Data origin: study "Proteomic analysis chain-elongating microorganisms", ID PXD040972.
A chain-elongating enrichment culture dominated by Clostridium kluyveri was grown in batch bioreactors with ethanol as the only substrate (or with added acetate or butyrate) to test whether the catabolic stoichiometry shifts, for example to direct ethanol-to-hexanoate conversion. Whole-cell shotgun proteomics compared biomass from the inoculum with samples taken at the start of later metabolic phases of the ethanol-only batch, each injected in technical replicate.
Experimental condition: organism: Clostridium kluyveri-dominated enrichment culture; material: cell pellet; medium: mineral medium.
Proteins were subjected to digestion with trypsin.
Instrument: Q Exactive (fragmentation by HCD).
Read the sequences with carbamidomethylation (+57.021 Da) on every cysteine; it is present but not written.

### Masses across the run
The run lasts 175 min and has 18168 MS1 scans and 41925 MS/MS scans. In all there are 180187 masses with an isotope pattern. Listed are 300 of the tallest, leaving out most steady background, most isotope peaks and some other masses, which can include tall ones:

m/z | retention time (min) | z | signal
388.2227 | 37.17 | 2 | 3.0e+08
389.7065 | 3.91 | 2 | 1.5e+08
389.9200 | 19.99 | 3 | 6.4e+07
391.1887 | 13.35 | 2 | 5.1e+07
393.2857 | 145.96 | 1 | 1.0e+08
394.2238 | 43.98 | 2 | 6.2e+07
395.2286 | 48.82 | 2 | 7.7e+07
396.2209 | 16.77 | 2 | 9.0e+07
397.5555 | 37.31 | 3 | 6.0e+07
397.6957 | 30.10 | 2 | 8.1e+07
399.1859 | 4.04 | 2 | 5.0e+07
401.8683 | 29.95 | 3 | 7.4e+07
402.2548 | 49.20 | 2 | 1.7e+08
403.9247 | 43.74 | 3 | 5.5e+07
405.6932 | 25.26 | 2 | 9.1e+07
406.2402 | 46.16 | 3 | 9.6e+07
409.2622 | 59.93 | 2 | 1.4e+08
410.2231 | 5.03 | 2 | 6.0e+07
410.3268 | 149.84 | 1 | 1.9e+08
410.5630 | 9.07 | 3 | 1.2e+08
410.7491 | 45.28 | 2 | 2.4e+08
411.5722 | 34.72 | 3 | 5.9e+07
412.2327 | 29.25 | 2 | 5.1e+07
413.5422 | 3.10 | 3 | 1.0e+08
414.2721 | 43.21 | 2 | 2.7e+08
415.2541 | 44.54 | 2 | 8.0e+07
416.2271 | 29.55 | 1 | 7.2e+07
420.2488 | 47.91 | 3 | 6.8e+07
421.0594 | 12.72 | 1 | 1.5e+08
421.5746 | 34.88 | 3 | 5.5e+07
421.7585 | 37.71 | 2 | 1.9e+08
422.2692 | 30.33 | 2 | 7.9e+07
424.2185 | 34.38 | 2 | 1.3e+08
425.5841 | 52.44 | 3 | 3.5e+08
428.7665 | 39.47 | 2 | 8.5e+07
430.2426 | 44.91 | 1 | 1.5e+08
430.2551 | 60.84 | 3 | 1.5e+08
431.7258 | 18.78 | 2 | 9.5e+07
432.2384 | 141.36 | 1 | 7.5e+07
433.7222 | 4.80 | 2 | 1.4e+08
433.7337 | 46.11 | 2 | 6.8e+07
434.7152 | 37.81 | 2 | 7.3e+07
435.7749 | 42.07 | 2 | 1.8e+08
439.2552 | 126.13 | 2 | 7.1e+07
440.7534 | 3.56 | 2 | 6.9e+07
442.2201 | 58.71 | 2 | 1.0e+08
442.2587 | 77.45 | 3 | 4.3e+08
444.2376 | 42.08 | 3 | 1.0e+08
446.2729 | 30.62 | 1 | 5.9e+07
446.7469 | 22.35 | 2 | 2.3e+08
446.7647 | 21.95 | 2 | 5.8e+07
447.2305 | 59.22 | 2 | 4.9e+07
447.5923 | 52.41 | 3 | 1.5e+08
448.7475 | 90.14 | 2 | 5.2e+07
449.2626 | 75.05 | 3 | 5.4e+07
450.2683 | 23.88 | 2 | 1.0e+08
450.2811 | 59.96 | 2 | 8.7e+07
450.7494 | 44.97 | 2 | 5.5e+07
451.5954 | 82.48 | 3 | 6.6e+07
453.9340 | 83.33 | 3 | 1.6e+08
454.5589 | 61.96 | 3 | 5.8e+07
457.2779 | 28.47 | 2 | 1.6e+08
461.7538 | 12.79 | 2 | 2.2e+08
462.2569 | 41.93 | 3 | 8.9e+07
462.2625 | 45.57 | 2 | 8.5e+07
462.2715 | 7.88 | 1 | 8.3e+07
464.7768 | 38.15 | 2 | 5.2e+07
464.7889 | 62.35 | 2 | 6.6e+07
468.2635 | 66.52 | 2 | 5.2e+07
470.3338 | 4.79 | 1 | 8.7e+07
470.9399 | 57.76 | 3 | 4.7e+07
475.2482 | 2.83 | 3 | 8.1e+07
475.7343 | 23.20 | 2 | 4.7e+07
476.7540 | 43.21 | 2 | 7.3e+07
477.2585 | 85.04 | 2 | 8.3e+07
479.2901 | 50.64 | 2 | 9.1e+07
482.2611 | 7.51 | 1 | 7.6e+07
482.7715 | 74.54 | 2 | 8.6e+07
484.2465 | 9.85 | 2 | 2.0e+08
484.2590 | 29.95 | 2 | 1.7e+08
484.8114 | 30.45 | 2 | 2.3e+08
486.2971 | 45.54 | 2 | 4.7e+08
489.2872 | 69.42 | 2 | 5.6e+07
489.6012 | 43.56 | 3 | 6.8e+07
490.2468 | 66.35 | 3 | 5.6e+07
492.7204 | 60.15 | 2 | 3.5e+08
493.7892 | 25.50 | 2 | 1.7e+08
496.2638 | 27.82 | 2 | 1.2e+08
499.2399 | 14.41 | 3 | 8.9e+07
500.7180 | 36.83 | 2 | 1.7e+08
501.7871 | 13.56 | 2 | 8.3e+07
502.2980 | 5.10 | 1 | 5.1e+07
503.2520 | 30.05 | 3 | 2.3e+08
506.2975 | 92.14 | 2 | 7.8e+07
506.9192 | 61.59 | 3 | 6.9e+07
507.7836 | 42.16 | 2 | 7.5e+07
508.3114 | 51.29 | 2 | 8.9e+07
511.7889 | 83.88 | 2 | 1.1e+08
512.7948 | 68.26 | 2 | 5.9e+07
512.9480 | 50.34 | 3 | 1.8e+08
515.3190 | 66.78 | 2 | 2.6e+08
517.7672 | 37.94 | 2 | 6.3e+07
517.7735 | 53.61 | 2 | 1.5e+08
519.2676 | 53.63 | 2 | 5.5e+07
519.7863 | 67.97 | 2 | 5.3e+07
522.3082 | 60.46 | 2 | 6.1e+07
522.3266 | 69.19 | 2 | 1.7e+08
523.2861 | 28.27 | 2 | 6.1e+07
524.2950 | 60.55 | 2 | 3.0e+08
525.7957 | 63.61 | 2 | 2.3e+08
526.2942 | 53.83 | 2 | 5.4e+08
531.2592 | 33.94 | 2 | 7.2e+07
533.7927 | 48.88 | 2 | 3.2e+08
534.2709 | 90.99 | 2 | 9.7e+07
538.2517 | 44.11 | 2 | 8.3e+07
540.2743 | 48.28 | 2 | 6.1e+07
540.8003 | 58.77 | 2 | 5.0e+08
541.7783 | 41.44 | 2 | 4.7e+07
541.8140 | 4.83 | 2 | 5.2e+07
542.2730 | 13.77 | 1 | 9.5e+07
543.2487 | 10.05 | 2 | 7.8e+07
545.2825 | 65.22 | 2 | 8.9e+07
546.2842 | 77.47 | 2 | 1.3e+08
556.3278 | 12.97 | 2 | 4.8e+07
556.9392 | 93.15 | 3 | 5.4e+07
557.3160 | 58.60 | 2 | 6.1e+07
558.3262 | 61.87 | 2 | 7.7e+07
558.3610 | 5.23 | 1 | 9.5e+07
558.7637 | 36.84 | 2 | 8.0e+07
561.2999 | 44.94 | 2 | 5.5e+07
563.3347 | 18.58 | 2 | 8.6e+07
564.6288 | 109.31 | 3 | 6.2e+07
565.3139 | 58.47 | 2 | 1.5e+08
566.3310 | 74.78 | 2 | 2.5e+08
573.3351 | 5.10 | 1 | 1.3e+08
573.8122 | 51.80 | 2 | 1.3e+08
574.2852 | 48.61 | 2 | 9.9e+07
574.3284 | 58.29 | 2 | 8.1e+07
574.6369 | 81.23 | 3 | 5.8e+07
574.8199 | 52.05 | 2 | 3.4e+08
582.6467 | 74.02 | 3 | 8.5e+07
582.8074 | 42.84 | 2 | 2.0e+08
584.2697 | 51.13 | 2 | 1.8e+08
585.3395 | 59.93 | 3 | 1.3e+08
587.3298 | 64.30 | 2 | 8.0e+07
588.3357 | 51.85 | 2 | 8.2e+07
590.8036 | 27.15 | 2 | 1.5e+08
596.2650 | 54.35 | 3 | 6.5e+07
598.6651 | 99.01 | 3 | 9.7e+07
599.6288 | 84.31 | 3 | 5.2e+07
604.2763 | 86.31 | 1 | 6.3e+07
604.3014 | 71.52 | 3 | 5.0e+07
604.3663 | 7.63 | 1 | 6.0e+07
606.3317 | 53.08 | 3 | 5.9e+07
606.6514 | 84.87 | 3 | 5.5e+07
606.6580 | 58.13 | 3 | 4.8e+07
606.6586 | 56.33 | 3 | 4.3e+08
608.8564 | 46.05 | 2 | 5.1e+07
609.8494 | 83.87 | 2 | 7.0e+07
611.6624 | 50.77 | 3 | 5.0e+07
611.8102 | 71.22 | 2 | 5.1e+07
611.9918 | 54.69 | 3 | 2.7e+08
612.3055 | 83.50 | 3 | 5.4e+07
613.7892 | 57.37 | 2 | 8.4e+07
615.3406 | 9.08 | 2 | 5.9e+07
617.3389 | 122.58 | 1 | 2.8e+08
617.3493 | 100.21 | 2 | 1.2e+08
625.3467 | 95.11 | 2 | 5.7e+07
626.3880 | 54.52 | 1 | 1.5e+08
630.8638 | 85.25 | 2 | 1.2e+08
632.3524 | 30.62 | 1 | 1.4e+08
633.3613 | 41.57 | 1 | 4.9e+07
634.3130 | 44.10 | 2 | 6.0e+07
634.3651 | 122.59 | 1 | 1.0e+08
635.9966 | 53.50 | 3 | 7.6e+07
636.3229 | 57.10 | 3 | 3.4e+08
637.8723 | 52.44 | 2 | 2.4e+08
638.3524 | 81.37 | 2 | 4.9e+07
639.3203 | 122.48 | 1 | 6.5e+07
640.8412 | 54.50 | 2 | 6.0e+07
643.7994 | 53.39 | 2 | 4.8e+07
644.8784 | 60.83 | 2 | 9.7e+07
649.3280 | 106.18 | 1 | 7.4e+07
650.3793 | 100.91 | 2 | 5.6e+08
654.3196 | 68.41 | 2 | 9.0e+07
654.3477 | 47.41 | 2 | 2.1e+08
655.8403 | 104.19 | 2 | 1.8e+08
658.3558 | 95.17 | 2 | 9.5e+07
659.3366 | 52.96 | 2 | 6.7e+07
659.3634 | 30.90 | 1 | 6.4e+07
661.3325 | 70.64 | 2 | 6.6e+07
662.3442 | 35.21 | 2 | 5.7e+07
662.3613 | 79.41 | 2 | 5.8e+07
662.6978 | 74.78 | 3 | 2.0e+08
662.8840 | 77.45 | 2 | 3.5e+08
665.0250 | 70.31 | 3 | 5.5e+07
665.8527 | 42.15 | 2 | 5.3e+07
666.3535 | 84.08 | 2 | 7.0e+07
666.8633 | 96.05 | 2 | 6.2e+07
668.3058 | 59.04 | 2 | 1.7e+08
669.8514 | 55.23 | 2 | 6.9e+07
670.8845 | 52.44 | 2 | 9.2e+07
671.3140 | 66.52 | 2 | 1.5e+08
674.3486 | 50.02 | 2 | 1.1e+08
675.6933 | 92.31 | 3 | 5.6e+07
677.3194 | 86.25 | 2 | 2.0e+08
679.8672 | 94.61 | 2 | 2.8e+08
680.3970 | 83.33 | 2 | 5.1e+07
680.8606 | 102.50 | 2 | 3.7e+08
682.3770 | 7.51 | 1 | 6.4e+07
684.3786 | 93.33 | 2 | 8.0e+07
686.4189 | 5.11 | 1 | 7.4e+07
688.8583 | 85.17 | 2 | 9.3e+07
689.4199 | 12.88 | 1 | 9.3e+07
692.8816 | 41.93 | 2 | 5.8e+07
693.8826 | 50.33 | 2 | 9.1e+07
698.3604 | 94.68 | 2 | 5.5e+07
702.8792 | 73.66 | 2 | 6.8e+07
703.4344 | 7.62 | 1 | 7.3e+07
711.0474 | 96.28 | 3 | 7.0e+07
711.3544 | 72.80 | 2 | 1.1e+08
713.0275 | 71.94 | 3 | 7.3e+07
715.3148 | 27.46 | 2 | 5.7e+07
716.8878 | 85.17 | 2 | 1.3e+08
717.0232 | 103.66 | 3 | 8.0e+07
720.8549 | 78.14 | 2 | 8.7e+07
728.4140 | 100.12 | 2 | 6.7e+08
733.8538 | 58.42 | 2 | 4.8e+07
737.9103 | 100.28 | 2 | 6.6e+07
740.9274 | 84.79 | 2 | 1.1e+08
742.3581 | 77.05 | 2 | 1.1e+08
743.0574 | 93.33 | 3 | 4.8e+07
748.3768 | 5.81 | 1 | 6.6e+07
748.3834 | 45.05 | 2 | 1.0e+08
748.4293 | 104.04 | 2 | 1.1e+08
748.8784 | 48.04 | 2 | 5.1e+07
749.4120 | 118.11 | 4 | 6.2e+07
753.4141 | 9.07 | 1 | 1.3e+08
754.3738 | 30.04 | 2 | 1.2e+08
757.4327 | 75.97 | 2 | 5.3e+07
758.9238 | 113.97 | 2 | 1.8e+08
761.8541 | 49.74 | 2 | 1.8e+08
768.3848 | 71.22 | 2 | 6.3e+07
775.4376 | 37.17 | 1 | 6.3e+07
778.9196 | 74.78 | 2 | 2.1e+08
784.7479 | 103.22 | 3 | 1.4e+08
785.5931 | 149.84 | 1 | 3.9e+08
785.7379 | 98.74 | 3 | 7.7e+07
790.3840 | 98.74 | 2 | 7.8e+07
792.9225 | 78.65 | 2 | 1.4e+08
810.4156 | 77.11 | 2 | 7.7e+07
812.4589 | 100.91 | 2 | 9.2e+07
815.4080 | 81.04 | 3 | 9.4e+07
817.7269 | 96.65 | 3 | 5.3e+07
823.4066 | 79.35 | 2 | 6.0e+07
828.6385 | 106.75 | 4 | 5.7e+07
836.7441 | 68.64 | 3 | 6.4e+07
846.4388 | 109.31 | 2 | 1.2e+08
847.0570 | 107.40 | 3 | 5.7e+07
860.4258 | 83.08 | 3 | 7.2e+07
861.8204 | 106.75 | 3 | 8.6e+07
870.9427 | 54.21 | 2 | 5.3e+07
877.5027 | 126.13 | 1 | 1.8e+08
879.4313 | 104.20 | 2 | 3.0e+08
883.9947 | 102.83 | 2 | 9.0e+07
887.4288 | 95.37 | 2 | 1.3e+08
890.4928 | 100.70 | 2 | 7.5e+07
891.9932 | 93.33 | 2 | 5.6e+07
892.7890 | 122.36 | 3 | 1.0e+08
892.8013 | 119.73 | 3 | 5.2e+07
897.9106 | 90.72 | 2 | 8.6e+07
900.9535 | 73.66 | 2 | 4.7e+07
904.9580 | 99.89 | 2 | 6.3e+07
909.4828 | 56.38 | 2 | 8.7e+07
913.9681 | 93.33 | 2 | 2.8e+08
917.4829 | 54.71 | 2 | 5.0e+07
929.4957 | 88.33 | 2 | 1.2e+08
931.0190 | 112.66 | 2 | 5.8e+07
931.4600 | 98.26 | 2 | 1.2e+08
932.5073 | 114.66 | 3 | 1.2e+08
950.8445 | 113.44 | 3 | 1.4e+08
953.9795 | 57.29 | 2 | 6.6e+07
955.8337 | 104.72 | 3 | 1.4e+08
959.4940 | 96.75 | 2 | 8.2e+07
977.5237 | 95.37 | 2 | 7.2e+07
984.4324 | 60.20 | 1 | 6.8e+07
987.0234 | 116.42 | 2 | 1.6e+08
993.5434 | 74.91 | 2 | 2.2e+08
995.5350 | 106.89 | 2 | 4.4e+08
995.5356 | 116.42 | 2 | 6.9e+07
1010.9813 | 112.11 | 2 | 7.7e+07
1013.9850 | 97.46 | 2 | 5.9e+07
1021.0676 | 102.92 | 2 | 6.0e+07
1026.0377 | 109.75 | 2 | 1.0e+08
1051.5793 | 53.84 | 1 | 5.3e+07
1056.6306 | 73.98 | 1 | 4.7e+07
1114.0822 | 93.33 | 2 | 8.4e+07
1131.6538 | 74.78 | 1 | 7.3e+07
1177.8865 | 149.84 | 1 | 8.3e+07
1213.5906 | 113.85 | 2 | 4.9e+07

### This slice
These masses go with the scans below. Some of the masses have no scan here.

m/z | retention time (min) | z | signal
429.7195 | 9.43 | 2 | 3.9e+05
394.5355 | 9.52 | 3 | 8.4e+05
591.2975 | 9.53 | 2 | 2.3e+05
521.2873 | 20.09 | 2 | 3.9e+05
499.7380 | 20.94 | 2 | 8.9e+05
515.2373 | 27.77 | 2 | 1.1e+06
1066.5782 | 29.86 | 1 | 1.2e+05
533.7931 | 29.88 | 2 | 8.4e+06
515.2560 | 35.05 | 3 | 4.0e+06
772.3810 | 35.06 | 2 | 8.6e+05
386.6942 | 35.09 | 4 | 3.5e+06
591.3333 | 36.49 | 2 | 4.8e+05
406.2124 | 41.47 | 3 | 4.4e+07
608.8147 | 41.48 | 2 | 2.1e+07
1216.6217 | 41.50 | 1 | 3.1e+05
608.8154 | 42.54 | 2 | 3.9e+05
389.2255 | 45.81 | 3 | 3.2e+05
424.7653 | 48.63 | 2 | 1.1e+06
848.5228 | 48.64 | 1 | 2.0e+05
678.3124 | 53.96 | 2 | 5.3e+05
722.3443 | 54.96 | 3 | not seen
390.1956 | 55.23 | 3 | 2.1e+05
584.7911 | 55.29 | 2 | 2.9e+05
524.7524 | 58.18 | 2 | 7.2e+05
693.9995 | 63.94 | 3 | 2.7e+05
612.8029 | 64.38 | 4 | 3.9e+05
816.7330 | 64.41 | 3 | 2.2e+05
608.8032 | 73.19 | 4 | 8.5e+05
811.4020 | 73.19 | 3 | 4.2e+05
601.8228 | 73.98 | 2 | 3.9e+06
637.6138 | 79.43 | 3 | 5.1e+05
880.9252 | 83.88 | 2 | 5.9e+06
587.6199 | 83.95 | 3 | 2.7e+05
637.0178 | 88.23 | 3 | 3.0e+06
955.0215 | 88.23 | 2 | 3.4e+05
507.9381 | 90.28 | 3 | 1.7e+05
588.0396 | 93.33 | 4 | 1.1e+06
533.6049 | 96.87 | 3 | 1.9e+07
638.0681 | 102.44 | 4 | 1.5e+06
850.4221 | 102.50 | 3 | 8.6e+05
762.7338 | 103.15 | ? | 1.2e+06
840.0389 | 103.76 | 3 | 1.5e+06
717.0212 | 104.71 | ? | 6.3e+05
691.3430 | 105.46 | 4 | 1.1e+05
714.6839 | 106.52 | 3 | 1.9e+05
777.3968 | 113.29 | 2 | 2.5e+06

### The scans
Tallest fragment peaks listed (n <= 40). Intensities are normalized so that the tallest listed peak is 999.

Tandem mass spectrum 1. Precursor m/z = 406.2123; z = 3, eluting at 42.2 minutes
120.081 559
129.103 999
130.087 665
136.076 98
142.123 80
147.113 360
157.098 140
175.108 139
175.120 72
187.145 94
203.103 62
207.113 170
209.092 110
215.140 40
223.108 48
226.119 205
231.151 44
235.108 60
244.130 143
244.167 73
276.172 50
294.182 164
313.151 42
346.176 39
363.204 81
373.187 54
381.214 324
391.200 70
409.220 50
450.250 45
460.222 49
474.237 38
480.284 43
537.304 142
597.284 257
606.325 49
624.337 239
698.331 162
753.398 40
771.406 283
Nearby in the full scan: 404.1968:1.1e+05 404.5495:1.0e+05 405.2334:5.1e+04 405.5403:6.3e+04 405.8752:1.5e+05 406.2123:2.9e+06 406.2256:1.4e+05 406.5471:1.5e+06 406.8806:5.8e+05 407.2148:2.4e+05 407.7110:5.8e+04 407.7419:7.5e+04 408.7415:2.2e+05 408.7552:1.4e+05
Candidate sequences:
1. TTDKFSGVSFK (confidence 0.99)
Ions assigned: 120.081: imm F, 129.103: y1-H2O, 130.087: y1-NH3, 147.113: y1, 157.098: int GV, 175.108: a2, 203.103: b2, 207.113: int FS-CO, 235.108: int FS, 244.130: int DK, 276.172: y2-H2O, 294.182: y2, 363.204: y3-H2O, 381.214: y3, 391.200: int DKF, 450.250: y8²⁺, 480.284: y4, 537.304: y5, 606.325: y6-H2O, 624.337: y6, 753.398: y7-H2O, 771.406: y7

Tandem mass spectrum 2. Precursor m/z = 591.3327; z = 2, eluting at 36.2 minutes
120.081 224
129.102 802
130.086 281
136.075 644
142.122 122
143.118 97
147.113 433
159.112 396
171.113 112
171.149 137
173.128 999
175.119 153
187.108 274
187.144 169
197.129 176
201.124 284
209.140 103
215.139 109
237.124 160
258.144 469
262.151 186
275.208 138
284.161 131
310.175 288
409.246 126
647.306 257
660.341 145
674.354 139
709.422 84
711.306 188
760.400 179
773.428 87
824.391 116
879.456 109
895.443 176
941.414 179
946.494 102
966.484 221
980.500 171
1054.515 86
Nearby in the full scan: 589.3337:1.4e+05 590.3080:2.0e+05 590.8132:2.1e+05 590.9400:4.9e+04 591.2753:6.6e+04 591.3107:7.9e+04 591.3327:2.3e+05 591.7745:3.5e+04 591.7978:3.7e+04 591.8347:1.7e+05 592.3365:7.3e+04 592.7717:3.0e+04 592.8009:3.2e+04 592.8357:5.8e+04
Candidate sequences:
1. KGEVM[+15.9949]IVVYK (confidence 0.90)
Ions assigned: 129.102: y1-H2O, 130.086: y1-NH3, 136.075: imm Y, 147.113: y1, 310.175: y2, 409.246: y3, 674.354: b6, 709.422: b7-CH4SO, 773.428: b7

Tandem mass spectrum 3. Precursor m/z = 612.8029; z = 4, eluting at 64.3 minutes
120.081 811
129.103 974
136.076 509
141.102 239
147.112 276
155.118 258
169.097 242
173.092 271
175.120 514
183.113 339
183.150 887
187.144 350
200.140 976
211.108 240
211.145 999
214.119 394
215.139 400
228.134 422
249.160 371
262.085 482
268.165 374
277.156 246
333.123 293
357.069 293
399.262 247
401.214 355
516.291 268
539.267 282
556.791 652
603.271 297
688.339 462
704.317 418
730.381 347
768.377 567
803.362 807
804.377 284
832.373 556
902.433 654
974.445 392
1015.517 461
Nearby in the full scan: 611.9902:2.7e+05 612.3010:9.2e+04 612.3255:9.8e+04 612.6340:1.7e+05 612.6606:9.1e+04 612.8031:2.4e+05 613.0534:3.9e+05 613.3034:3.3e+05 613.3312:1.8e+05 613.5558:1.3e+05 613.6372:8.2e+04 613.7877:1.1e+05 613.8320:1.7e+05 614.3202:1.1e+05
Candidate sequences:
1. TCATLLVDKEEIGSVGATGM[+15.9949]HSR (confidence 0.90)
Ions assigned: 175.120: y1, 262.085: b2, 333.123: b3, 539.267: y5-CH4SO, 603.271: y5, 704.317: y6, 768.377: y8-CH4SO, 832.373: y8

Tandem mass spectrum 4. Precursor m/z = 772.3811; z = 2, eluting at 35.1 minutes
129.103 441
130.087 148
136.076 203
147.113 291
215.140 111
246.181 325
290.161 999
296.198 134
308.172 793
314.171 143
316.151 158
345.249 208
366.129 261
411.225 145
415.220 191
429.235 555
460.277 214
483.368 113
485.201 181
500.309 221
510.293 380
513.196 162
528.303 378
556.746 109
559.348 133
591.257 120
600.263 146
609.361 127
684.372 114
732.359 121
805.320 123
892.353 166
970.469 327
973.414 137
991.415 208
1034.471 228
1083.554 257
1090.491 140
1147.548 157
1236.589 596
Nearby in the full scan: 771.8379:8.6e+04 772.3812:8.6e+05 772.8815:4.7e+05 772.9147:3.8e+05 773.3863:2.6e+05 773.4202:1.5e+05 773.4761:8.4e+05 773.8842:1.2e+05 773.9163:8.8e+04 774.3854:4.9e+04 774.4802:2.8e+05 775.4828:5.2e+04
Candidate sequences:
1. GIHPEYYHDSVVK (confidence 0.99)
Ions assigned: 129.103: y1-H2O, 130.087: y1-NH3, 136.076: imm Y, 147.113: y1, 246.181: y2, 290.161: b3-H2O, 308.172: b3, 345.249: y3, 415.220: y7-H2O²⁺, 556.746: b9²⁺, 591.257: b10-H2O²⁺, 600.263: b10²⁺, 684.372: y6, 805.320: int PEYYHD, 1236.589: y10

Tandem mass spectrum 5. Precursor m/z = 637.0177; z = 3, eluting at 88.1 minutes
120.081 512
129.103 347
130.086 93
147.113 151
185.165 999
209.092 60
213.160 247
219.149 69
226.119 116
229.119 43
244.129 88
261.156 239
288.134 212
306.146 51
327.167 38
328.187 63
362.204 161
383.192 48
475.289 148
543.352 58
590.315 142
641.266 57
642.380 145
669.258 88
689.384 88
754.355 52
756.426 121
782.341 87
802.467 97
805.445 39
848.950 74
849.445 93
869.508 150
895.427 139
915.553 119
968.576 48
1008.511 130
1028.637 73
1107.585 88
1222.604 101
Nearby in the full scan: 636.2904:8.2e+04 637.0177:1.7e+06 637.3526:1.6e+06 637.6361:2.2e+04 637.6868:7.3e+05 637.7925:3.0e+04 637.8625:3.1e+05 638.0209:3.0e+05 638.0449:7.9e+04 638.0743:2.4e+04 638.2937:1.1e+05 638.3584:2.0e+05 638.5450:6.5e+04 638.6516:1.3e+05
Candidate sequences:
1. LVSGGTDNHLLLVDLTNK (confidence 0.99)
Ions assigned: 129.103: y1-H2O, 130.086: y1-NH3, 147.113: y1, 185.165: a2, 213.160: b2, 229.119: int DL, 244.129: y2-NH3, 261.156: y2, 328.187: int LVD, 362.204: y3, 475.289: y4, 590.315: y5, 689.384: y6, 802.467: y7, 848.950: y16²⁺, 849.445: y16²⁺ isotope, 915.553: y8, 1028.637: y9, 1107.585: b11

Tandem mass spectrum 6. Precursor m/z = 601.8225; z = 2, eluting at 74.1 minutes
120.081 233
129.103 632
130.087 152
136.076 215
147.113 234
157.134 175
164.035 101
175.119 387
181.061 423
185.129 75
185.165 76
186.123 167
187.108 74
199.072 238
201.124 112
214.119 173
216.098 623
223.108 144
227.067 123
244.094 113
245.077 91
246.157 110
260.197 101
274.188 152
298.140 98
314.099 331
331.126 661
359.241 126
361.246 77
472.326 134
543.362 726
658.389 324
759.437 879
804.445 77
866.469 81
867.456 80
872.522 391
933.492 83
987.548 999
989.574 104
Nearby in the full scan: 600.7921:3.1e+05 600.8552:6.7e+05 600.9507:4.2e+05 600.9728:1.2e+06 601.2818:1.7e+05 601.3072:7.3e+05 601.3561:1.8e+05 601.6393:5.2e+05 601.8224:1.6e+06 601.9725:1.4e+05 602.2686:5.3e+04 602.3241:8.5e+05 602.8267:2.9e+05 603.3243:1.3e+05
Candidate sequences:
1. SQDITDALLAR (confidence 0.99)
Ions assigned: 157.134: int AL-CO, 175.119: y1, 185.129: int AL, 199.072: b2-NH3, 216.098: b2, 244.094: int QD, 246.157: y2, 314.099: b3-NH3, 331.126: b3, 359.241: y3, 472.326: y4, 543.362: y5, 658.389: y6, 759.437: y7, 872.522: y8, 987.548: y9

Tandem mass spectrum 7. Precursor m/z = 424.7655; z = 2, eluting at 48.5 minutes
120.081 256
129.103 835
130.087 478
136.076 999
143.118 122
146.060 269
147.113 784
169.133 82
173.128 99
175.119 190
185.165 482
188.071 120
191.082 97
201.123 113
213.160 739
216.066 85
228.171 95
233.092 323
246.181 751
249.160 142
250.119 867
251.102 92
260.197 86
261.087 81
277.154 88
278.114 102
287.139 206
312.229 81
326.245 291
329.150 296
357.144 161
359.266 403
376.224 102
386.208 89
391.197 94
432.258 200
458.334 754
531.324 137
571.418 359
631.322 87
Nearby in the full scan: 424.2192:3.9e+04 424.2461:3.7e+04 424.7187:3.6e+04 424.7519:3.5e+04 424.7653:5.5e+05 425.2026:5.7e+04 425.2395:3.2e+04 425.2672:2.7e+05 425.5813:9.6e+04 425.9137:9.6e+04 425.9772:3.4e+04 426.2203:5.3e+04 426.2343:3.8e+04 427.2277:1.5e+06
Candidate sequences:
1. NYIVIVK (confidence 0.99)
Ions assigned: 129.103: y1-H2O, 130.087: y1-NH3, 136.076: imm Y, 147.113: y1, 185.165: int IV-CO, 213.160: int IV, 228.171: y2-H2O, 246.181: y2, 249.160: int YI-CO, 250.119: a2, 261.087: b2-NH3, 277.154: int YI, 278.114: b2, 312.229: int VIV, 326.245: int IVI, 359.266: y3, 376.224: int YIV, 391.197: b3, 458.334: y4, 571.418: y5

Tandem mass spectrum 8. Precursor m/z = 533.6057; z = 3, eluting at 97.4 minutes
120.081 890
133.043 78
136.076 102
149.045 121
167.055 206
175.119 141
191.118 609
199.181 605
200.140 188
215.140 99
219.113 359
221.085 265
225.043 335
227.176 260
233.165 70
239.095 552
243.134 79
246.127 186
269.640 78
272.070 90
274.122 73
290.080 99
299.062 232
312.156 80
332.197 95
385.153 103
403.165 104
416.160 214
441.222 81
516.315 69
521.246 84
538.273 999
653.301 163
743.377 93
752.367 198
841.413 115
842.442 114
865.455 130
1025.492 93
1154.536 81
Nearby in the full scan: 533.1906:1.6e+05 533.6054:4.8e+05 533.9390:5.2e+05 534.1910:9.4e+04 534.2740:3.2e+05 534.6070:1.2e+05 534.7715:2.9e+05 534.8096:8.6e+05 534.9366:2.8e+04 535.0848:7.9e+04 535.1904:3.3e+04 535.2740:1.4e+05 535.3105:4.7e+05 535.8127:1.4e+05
Candidate sequences:
1. AFLIECIVDPHER (confidence 0.99)
Ions assigned: 120.081: imm F, 133.043: imm C(cam), 175.119: y1, 191.118: a2, 199.181: int LI-CO, 215.140: int IE-CO, 219.113: b2, 227.176: int LI, 243.134: int IE, 246.127: int CI-CO, 269.640: y4²⁺, 272.070: int EC-H2O, 274.122: int CI, 290.080: int EC, 312.156: int VDP, 332.197: b3, 385.153: int IEC-H2O, 403.165: int IEC, 441.222: y3, 521.246: y4-NH3, 538.273: y4, 653.301: y5, 752.367: y6, 865.455: y7, 1025.492: y8, 1154.536: y9

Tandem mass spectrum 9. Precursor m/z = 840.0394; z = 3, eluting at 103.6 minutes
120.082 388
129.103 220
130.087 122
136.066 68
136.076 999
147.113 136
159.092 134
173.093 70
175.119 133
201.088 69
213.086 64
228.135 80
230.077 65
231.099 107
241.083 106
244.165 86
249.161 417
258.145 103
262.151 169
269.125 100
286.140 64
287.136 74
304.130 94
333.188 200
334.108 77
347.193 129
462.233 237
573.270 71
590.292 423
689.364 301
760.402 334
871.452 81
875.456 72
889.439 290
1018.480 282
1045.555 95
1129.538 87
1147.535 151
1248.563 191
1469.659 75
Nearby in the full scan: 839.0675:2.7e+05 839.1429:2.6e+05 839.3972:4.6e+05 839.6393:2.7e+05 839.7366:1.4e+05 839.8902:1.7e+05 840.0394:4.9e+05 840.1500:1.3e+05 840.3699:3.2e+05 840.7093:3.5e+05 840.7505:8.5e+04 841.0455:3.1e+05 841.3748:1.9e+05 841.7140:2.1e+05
Candidate sequences:
1. ATNFDEVCLGYTEEEAVQEASR (confidence 0.99)
Ions assigned: 120.082: imm F, 136.076: imm Y, 173.093: b2, 175.119: y1, 201.088: int EA, 213.086: int TE-H2O, 228.135: int VQ, 231.099: int TE, 262.151: y2, 269.125: b3-H2O, 287.136: b3, 333.188: y3, 462.233: y4, 573.270: y5-NH3, 590.292: y5, 689.364: y6, 760.402: y7, 889.439: y8, 1018.480: y9, 1147.535: y10, 1248.563: y11

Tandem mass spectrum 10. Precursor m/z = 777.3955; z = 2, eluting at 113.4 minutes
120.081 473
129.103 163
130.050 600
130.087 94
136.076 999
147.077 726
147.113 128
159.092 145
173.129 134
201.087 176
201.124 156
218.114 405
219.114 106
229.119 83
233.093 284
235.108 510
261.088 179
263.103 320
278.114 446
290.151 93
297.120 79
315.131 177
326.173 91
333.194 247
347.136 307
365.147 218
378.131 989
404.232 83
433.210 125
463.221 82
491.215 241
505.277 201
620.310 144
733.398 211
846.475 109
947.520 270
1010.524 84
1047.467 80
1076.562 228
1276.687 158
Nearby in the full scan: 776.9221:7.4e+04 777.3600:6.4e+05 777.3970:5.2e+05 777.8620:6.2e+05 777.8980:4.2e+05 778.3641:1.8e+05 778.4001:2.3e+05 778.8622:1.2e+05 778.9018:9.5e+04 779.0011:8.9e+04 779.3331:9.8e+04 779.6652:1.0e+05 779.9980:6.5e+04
Candidate sequences:
1. YNSLETIIDTAWK (confidence 0.99)
Ions assigned: 129.103: y1-H2O, 130.087: y1-NH3, 136.076: imm Y, 147.113: y1, 159.092: imm W, 173.129: int SL-CO, 201.124: int SL, 229.119: int ID, 261.088: b2-NH3, 278.114: b2, 333.194: y2, 347.136: b3-H2O, 365.147: b3, 404.232: y3, 505.277: y4, 620.310: y5, 733.398: y6, 846.475: y7, 947.520: y8, 1076.562: y9, 1276.687: y11

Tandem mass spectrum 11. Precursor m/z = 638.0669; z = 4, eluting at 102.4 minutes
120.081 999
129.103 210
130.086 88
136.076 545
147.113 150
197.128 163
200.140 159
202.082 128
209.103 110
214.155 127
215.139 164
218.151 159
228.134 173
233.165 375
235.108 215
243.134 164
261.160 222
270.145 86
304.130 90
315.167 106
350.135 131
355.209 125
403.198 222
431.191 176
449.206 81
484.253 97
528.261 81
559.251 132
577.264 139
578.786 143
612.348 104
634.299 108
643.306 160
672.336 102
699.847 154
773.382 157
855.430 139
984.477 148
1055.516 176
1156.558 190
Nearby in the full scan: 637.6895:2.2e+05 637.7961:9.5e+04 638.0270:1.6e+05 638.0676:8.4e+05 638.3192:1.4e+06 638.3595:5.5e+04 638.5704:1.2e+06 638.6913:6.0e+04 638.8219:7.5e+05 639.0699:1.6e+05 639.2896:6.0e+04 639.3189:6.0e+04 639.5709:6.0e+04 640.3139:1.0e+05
Candidate sequences:
1. EGYVQISNIFLETAENEKEHAK (confidence 0.99)
Ions assigned: 120.081: imm F, 129.103: y1-H2O, 130.086: y1-NH3, 136.076: imm Y, 147.113: y1, 200.140: y2-H2O, 202.082: int SN, 209.103: int HA, 215.139: int LE-CO, 218.151: y2, 228.134: int VQ, 233.165: int IF-CO, 243.134: int LE, 261.160: int IF, 315.167: int ISN, 350.135: b3, 355.209: y3, 431.191: b4-H2O, 449.206: b4, 484.253: y4, 528.261: y9²⁺, 559.251: b5-H2O, 577.264: b5, 578.786: y10²⁺, 612.348: y5, 634.299: y11-H2O²⁺, 643.306: y11²⁺, 672.336: b6-H2O, 699.847: y12²⁺, 773.382: y13²⁺, 855.430: y7, 984.477: y8, 1055.516: y9, 1156.558: y10

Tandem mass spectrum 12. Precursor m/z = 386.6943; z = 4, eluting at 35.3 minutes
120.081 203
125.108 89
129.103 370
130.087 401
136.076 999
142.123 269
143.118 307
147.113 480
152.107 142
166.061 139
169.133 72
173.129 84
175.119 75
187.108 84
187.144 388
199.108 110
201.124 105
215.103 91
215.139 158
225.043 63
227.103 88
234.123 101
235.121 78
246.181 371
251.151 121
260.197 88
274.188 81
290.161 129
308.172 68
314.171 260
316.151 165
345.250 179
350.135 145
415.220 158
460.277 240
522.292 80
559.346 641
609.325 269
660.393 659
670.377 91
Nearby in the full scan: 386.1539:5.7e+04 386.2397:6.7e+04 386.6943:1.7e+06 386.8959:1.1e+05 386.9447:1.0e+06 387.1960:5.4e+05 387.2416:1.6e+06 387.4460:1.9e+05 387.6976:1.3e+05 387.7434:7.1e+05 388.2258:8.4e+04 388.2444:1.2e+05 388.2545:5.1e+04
The same neutral mass as scan 4, in a different charge state and at about the same time. Shared peaks include scan 4's b3, y1, y2 and y3.
Candidate sequences:
1. GIHPEYYHDSVVK (confidence 0.90)
Ions assigned: 129.103: y1-H2O, 130.087: y1-NH3, 136.076: imm Y, 143.118: a2, 147.113: y1, 173.129: y3²⁺, 246.181: y2, 290.161: b3-H2O, 308.172: b3, 345.250: y3

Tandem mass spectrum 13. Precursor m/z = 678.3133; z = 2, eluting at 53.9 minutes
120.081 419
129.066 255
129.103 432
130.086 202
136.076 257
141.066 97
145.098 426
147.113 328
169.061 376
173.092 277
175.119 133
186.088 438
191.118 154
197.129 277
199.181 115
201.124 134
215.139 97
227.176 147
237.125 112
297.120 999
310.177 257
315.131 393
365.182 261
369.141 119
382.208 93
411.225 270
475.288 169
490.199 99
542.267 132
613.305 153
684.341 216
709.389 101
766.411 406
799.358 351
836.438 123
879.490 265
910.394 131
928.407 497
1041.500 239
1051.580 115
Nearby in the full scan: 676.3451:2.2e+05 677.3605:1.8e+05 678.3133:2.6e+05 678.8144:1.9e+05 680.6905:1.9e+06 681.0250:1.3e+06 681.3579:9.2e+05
Candidate sequences:
1. EGQIEDAAMTYK (confidence 0.99)
Ions assigned: 129.103: y1-H2O, 130.086: y1-NH3, 136.076: imm Y, 147.113: y1, 169.061: b2-H2O, 186.088: int GQ, 297.120: b3-H2O, 310.177: y2, 315.131: b3, 411.225: y3, 542.267: y4, 613.305: y5, 684.341: y6, 799.358: y7, 910.394: y8-H2O, 928.407: y8, 1041.500: y9

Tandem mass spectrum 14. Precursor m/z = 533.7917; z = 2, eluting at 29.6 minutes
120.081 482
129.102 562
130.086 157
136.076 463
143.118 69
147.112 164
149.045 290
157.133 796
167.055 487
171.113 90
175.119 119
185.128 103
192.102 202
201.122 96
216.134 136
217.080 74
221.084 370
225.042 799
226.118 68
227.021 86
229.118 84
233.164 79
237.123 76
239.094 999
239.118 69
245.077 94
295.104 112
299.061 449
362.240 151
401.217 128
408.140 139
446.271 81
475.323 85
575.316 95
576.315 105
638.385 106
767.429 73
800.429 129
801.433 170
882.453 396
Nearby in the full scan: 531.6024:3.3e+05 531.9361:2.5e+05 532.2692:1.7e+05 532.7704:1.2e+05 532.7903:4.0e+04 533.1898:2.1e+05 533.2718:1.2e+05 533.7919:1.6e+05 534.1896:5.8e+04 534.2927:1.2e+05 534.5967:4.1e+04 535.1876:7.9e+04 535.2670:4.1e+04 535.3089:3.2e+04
Candidate sequences:
1. AIDEYLSKK (confidence 0.99)
Ions assigned: 129.102: y1-H2O, 130.086: y1-NH3, 136.076: imm Y, 147.112: y1, 157.133: a2, 185.128: b2, 362.240: y3, 408.140: int DEY, 475.323: y4, 638.385: y5, 767.429: y6, 882.453: y7

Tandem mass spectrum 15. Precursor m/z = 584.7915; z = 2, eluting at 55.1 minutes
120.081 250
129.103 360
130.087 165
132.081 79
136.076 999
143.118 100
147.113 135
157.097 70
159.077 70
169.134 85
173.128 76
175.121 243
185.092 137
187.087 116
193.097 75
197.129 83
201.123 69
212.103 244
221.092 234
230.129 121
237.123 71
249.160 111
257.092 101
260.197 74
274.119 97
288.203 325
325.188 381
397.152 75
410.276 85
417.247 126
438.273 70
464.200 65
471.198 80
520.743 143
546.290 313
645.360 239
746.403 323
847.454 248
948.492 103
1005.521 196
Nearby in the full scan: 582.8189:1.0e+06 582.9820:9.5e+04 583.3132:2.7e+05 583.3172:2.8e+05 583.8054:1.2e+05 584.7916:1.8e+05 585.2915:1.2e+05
Candidate sequences:
1. YGTTTVEEIR (confidence 0.90)
Ions assigned: 136.076: imm Y, 159.077: int GT, 173.128: int TV-CO, 175.121: y1, 193.097: a2, 201.123: int TV, 221.092: b2, 288.203: y2, 417.247: y3, 546.290: y4, 645.360: y5, 746.403: y6, 847.454: y7, 948.492: y8, 1005.521: y9

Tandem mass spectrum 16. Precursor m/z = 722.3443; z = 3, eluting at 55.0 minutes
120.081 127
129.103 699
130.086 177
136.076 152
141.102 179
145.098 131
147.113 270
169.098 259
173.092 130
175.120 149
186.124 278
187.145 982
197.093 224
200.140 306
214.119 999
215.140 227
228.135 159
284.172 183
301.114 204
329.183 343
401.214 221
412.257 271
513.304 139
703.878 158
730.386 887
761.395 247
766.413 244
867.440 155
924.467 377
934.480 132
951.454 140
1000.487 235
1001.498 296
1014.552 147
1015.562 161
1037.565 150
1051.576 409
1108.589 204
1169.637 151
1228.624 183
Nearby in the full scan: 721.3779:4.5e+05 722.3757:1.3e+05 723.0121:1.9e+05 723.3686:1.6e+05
Candidate sequences:
1. KFVCTVCGYVHEGDTPPAK (confidence 0.60)
2. something unlisted (confidence 0.40)
Ions assigned: 120.081: imm F, 129.103: y1-H2O, 130.086: y1-NH3, 136.076: imm Y, 147.113: y1, 200.140: y2-H2O, 412.257: y4, 513.304: y5, 951.454: y9

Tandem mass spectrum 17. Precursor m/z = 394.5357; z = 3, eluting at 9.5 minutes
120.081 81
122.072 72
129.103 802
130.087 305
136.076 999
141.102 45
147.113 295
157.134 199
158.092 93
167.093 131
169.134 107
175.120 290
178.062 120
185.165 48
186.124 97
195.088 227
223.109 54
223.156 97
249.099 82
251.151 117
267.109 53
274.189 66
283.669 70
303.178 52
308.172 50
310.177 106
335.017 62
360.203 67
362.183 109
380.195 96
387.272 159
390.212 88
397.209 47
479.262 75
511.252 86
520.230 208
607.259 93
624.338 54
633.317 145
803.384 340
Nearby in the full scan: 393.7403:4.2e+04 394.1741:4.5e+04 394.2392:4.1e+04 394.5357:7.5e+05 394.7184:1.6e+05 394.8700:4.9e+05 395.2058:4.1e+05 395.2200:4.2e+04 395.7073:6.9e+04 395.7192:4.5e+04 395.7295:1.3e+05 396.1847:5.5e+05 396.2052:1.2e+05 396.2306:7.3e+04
Candidate sequences:
1. YKEHLNSYK (confidence 0.99)
Ions assigned: 129.103: y1-H2O, 130.087: y1-NH3, 136.076: imm Y, 147.113: y1, 310.177: y2, 362.183: int EHL-H2O, 380.195: int EHL, 397.209: y3, 511.252: y4, 624.338: y5

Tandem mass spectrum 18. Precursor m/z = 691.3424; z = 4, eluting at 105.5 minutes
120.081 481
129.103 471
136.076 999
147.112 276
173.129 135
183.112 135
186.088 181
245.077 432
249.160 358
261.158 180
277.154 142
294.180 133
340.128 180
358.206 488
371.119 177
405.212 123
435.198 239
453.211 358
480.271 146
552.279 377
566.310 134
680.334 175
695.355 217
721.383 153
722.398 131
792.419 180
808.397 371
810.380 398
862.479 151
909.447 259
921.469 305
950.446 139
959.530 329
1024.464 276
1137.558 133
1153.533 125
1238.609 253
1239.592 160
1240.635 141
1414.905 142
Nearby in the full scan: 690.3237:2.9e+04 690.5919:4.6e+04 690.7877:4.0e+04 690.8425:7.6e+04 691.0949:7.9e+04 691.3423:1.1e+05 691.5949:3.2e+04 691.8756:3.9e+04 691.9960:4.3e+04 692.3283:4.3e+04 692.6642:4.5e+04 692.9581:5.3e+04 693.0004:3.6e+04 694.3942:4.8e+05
Candidate sequences:
1. DHSLVQQLVDEGSITEEEAAIHPNK as its M+3 isotope (confidence 0.90)
Ions assigned: 129.103: y1-H2O, 147.112: y1, 261.158: y2, 340.128: b3, 358.206: y3, 435.198: b4-H2O, 453.211: b4, 552.279: b5, 680.334: b6, 808.397: b7, 921.469: b8, 1137.558: y10, 1238.609: y11

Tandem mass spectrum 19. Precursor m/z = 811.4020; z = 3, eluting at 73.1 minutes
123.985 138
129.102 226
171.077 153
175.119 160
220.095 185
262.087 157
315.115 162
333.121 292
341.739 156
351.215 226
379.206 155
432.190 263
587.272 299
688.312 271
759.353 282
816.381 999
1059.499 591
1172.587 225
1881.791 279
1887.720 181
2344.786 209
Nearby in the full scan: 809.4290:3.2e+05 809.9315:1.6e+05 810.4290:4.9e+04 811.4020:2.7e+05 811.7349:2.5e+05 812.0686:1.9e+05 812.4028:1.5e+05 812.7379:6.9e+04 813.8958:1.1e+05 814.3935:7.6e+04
Relative to scan 3, this peptide measures about 16.00 Da lighter. The peaks in common include scan 3's b2, b3 and y1. Shifted by that mass: that scan's y5 to 587.272, y6 to 688.312, y8 to 816.381.
Candidate sequences:
1. TCATLLVDKEEIGSVGATGMHSR (confidence 0.90)
Ions assigned: 175.119: y1, 262.087: b2, 315.115: b3-H2O, 333.121: b3, 587.272: y5, 688.312: y6, 759.353: y7, 816.381: y8, 1059.499: y11, 1172.587: y12

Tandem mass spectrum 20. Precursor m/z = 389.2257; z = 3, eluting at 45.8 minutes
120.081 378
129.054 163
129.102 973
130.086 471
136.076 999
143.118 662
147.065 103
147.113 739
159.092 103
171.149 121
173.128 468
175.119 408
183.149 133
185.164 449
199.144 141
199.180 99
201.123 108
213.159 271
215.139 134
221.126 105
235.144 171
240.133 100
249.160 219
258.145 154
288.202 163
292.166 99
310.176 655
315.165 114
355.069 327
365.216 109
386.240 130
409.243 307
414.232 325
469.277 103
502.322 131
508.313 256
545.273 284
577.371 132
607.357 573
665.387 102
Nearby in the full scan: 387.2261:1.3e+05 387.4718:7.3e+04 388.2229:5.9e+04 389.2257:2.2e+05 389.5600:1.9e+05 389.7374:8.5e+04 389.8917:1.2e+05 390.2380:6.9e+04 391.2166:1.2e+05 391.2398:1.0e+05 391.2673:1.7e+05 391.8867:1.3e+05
Relative to scan 2, the neutral mass is about 16.00 Da lighter. Shared peaks include scan 2's y1, y2 and y3.
Candidate sequences:
1. KGEVMIVVYK (confidence 0.98)
Ions assigned: 129.102: y1-H2O, 130.086: y1-NH3, 136.076: imm Y, 147.113: y1, 292.166: y2-H2O, 310.176: y2, 315.165: b3, 386.240: a4, 409.243: y3, 414.232: b4, 508.313: y4, 545.273: b5

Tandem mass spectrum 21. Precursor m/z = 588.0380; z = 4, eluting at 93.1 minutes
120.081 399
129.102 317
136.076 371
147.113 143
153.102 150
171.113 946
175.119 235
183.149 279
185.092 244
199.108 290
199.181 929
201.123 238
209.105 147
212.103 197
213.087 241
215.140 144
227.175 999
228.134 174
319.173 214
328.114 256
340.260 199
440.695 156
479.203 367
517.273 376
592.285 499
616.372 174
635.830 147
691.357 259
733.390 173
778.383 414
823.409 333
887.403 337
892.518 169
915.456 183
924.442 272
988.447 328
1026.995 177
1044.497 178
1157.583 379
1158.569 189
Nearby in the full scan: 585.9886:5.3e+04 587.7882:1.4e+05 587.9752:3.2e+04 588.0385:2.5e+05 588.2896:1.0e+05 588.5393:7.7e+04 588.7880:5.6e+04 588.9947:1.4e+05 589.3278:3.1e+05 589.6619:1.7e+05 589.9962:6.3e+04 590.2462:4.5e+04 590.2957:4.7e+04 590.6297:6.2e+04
Candidate sequences:
1. TPPDDSTGVAHILEHSVLCGSR as its M+1 isotope (confidence 0.99)
Ions assigned: 171.113: a2, 175.119: y1, 199.108: b2, 228.134: int GVA, 319.173: y3, 328.114: int PDD, 479.203: y4, 592.285: y5, 635.830: y11²⁺, 691.357: y6, 778.383: y7, 915.456: y8, 1026.995: y19²⁺, 1044.497: y9, 1157.583: y10

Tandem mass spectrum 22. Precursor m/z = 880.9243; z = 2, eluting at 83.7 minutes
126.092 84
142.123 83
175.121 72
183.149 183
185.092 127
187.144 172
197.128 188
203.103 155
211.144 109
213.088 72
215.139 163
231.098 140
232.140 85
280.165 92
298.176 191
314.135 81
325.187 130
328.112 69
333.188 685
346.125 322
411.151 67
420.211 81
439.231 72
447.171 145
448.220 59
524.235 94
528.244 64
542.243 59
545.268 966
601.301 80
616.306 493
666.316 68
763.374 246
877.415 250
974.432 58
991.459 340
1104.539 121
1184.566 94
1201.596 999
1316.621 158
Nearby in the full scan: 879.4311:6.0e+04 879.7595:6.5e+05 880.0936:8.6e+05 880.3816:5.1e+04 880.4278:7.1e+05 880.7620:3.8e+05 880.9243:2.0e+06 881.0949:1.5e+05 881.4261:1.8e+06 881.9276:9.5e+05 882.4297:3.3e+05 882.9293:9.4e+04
Candidate sequences:
1. ITTEDPLNNFAPDTGR (confidence 0.99)
Ions assigned: 175.121: y1, 183.149: int PL-CO, 185.092: int DP-CO, 187.144: a2, 197.128: b2-H2O, 203.103: int TT, 211.144: int PL, 213.088: int DP, 215.139: b2, 231.098: int TE, 232.140: y2, 298.176: b3-H2O, 314.135: int PDT, 325.187: int PLN, 328.112: int TED-H2O, 333.188: y3, 346.125: int TED, 439.231: int PLNN, 447.171: int TTED, 448.220: y4, 528.244: y5-NH3, 542.243: b5-H2O, 545.268: y5, 601.301: y11²⁺, 616.306: y6, 763.374: y7, 877.415: y8, 974.432: y9-NH3, 991.459: y9, 1104.539: y10, 1184.566: y11-NH3, 1201.596: y11, 1316.621: y12

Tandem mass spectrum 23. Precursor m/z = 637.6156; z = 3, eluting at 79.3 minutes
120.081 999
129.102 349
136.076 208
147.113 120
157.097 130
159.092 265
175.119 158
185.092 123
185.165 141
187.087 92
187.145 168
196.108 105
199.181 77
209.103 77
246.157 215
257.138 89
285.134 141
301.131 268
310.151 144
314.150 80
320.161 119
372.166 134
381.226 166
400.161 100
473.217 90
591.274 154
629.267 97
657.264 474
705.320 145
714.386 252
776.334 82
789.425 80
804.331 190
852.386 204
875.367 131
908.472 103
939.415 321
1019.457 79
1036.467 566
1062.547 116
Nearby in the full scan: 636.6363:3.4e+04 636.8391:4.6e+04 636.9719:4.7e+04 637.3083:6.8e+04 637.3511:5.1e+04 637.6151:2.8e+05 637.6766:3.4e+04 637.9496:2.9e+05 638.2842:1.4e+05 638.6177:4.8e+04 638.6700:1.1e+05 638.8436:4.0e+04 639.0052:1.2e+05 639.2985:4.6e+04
Candidate sequences:
1. HFDAGEFAPSFNSEEAR (confidence 0.99)
Ions assigned: 120.081: imm F, 157.097: int PS-CO, 175.119: y1, 185.092: int PS, 246.157: y2, 257.138: a2, 285.134: b2, 372.166: a3, 400.161: b3, 591.274: y5, 629.267: a6, 657.264: b6, 705.320: y6, 776.334: a7, 804.331: b7, 852.386: y7, 875.367: b8, 939.415: y8, 1036.467: y9

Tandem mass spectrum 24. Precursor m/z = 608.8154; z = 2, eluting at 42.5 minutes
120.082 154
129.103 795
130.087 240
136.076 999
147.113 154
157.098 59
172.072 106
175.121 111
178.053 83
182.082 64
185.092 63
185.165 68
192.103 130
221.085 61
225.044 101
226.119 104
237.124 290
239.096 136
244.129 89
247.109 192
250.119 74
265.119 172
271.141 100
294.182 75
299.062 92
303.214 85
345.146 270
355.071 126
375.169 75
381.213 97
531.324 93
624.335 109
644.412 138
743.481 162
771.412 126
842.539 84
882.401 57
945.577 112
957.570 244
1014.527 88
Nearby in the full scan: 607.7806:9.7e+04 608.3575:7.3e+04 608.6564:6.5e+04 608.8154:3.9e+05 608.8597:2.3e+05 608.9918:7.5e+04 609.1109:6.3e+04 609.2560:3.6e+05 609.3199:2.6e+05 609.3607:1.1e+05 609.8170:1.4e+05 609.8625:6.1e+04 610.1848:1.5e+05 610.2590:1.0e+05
The same neutral mass as scan 1, at another charge and at about the same time. Shared peaks include that scan's y1, y2, y3, y6 and y7.
Candidate sequences:
1. TTDKFSGVSFK (confidence 0.99)
Ions assigned: 120.082: imm F, 129.103: y1-H2O, 130.087: y1-NH3, 147.113: y1, 185.092: b2-H2O, 294.182: y2, 381.213: y3, 624.335: y6, 771.412: y7, 1014.527: y9

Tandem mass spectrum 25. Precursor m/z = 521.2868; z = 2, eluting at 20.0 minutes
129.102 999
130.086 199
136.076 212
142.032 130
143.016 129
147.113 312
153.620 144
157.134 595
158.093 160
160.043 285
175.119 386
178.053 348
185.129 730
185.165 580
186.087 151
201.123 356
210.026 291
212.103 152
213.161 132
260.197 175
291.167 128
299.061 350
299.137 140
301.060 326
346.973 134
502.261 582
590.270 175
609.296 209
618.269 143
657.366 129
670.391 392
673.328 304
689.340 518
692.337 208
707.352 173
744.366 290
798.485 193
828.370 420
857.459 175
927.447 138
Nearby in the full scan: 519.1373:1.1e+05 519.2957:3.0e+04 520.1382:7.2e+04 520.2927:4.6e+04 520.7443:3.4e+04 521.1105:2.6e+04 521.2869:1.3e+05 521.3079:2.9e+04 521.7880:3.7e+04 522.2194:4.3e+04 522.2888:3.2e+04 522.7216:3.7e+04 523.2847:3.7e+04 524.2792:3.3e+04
Candidate sequences:
1. IALAGNPNSGK (confidence 0.99)
Ions assigned: 129.102: y1-H2O, 130.086: y1-NH3, 147.113: y1, 157.134: a2, 185.129: b2, 291.167: y3, 299.137: int PNS, 502.261: y5, 673.328: y7, 744.366: y8, 857.459: y9

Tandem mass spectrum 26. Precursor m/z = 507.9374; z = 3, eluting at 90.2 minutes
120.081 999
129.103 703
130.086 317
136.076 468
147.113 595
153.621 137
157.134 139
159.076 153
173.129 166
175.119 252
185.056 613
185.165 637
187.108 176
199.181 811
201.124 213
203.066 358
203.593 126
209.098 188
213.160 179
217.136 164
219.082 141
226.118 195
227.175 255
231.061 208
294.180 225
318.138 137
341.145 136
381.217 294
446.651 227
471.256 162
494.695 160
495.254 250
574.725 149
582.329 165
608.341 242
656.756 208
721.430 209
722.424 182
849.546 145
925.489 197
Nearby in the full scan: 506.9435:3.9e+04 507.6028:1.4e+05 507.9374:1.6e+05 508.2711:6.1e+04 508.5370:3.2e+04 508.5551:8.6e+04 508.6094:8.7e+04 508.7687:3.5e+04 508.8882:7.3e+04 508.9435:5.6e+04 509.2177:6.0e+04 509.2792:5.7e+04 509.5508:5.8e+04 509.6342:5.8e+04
Candidate sequences:
1. DDVLNDKLINSFK as its M+1 isotope (confidence 0.99)
Ions assigned: 120.081: imm F, 129.103: y1-H2O, 130.086: y1-NH3, 147.113: y1, 203.066: a2, 231.061: b2, 294.180: y2, 381.217: y3, 471.256: int LNDK, 495.254: y4, 608.341: y5, 721.430: y6

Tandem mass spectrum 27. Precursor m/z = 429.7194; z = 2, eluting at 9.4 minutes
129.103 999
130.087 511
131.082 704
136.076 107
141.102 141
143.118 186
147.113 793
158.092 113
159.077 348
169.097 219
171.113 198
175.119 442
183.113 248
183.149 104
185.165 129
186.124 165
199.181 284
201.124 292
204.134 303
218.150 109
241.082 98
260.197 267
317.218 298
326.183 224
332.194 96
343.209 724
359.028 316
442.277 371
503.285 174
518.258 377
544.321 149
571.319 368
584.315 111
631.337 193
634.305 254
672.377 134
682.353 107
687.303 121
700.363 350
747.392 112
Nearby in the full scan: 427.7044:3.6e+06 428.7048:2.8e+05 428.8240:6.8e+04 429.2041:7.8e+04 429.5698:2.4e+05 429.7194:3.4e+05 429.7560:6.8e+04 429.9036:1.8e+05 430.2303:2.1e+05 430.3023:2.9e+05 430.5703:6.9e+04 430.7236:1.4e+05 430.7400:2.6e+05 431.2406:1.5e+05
Candidate sequences:
1. SAEEVPAR (confidence 0.95)
Ions assigned: 131.082: a2, 158.092: y1-NH3, 159.077: b2, 175.119: y1, 326.183: y3-NH3, 343.209: y3, 442.277: y4, 571.319: y5, 682.353: y6-H2O, 700.363: y6

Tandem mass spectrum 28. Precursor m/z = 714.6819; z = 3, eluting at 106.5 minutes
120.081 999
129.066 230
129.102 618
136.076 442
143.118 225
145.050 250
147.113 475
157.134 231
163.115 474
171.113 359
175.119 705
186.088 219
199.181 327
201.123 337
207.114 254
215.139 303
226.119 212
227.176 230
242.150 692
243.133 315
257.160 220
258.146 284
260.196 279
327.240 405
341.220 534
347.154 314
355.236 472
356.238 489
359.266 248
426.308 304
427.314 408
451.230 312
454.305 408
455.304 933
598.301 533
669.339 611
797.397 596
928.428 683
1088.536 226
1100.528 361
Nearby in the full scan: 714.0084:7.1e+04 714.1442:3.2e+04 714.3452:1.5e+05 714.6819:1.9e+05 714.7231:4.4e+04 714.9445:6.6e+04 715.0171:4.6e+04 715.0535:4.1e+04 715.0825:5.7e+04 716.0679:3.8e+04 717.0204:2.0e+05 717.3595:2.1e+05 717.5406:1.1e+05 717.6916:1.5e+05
Candidate sequences:
1. LSGQINKDDEIMQAFFER as its M+1 isotope (confidence 0.99)
Ions assigned: 120.081: imm F, 175.119: y1, 201.123: b2, 226.119: y3²⁺, 258.146: b3, 451.230: y3, 598.301: y4, 669.339: y5, 797.397: y6, 928.428: y7, 1100.528: b10

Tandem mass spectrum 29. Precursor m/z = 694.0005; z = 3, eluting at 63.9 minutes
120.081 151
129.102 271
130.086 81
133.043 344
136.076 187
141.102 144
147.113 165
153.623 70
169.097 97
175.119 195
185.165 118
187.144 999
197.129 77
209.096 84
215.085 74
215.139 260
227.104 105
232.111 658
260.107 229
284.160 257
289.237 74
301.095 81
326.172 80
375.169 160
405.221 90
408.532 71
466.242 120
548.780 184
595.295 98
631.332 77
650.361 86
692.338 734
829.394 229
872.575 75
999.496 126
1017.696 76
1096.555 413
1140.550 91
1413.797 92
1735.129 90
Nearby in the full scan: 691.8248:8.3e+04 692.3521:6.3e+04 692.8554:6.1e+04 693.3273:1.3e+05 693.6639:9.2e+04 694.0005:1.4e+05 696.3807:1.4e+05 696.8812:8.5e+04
Candidate sequences:
1. TICVYSGSNPGLHPEYQR as its M+2 isotope (confidence 0.98)
Ions assigned: 133.043: imm C(cam), 136.076: imm Y, 175.119: y1, 187.144: a2, 197.129: b2-H2O, 215.139: b2, 227.104: int PE, 232.111: int CV-CO, 260.107: int CV, 375.169: b3, 405.221: int PGLH, 466.242: y3, 548.780: y9²⁺, 692.338: y5, 829.394: y6, 999.496: y8, 1096.555: y9

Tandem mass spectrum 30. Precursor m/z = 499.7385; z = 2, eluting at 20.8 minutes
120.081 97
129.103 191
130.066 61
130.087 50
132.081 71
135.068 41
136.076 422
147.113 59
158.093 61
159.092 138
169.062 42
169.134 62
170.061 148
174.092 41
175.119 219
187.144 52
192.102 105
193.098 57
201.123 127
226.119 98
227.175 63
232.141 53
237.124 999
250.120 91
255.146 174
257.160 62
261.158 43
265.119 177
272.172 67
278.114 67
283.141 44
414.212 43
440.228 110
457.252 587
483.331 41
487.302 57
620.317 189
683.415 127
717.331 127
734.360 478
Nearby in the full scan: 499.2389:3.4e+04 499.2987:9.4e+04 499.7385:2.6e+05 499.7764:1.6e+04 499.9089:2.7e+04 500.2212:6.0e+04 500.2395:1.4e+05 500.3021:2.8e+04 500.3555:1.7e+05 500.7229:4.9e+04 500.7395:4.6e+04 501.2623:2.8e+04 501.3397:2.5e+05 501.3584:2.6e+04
Candidate sequences:
1. TYNYPQGR (confidence 0.99)
Ions assigned: 136.076: imm Y, 158.093: y1-NH3, 175.119: y1, 226.119: int PQ, 232.141: y2, 237.124: a2, 250.120: int YN-CO, 265.119: b2, 278.114: int YN, 283.141: int PQG, 440.228: y4-NH3, 457.252: y4, 620.317: y5, 717.331: y6-NH3, 734.360: y6

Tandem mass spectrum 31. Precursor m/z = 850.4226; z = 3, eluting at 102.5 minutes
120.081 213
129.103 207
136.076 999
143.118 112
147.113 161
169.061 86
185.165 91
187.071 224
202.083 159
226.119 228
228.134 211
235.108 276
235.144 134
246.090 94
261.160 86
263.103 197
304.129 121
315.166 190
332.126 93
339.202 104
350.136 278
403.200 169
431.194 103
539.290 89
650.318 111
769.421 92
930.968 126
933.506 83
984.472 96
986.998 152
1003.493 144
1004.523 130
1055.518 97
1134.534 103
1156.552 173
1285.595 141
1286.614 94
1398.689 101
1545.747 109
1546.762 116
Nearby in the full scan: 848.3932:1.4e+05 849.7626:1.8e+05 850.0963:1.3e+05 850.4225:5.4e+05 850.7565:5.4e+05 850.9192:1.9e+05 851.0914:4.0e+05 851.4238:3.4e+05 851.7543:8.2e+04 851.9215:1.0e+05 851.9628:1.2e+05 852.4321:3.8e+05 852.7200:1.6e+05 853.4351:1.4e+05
Same neutral mass as scan 11, in a different charge state and at about the same time. Shared peaks include scan 11's b3, y1, y8, y9 and y10.
Candidate sequences:
1. EGYVQISNIFLETAENEKEHAK (confidence 0.90)
Ions assigned: 120.081: imm F, 129.103: y1-H2O, 136.076: imm Y, 147.113: y1, 169.061: b2-H2O, 187.071: b2, 202.083: int SN, 228.134: int VQ, 261.160: int IF, 315.166: int ISN, 332.126: b3-H2O, 350.136: b3, 431.194: b4-H2O, 984.472: y8, 986.998: y17²⁺, 1004.523: b9, 1055.518: y9, 1134.534: b10-NH3, 1156.552: y10, 1285.595: y11, 1398.689: y12, 1545.747: y13, 1546.762: y13 isotope

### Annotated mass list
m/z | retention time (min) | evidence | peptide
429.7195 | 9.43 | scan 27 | SAEEVPAR
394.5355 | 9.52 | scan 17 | YKEHLNSYK
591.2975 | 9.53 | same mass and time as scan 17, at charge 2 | YKEHLNSYK
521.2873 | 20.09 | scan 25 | IALAGNPNSGK
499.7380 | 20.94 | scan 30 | TYNYPQGR
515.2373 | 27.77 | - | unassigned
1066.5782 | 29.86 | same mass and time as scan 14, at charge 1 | AIDEYLSKK
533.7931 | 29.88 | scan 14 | AIDEYLSKK
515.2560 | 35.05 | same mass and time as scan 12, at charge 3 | GIHPEYYHDSVVK
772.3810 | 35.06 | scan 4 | GIHPEYYHDSVVK
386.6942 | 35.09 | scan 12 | GIHPEYYHDSVVK
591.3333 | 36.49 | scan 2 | KGEVM[+15.9949]IVVYK
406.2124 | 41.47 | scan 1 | TTDKFSGVSFK
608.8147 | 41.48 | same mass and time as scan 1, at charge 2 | TTDKFSGVSFK
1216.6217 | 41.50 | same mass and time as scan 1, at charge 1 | TTDKFSGVSFK
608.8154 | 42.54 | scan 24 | TTDKFSGVSFK
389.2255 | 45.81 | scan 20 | KGEVMIVVYK
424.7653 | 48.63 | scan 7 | NYIVIVK
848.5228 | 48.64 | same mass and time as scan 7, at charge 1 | NYIVIVK
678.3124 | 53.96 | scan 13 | EGQIEDAAMTYK
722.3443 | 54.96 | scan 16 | KFVCTVCGYVHEGDTPPAK (uncertain)
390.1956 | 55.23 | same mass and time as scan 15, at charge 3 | YGTTTVEEIR
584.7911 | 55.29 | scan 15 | YGTTTVEEIR
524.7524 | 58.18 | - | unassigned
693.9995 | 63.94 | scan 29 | TICVYSGSNPGLHPEYQR as its M+2 isotope
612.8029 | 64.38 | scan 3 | TCATLLVDKEEIGSVGATGM[+15.9949]HSR
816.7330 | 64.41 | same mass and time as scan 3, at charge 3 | TCATLLVDKEEIGSVGATGM[+15.9949]HSR
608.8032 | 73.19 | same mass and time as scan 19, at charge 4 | TCATLLVDKEEIGSVGATGMHSR
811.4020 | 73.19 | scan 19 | TCATLLVDKEEIGSVGATGMHSR
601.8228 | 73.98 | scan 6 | SQDITDALLAR
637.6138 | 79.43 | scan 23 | HFDAGEFAPSFNSEEAR
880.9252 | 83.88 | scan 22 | ITTEDPLNNFAPDTGR
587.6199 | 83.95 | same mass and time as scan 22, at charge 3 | ITTEDPLNNFAPDTGR
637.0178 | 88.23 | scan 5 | LVSGGTDNHLLLVDLTNK
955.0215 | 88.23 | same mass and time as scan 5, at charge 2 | LVSGGTDNHLLLVDLTNK
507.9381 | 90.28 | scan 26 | DDVLNDKLINSFK as its M+1 isotope
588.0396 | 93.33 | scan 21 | TPPDDSTGVAHILEHSVLCGSR as its M+1 isotope
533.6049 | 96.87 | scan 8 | AFLIECIVDPHER
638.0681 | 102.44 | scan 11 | EGYVQISNIFLETAENEKEHAK
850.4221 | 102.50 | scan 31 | EGYVQISNIFLETAENEKEHAK
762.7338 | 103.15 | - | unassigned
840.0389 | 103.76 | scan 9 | ATNFDEVCLGYTEEEAVQEASR
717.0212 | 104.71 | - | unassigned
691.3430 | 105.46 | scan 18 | DHSLVQQLVDEGSITEEEAAIHPNK as its M+3 isotope
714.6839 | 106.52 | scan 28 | LSGQINKDDEIMQAFFER as its M+1 isotope
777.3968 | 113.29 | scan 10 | YNSLETIIDTAWK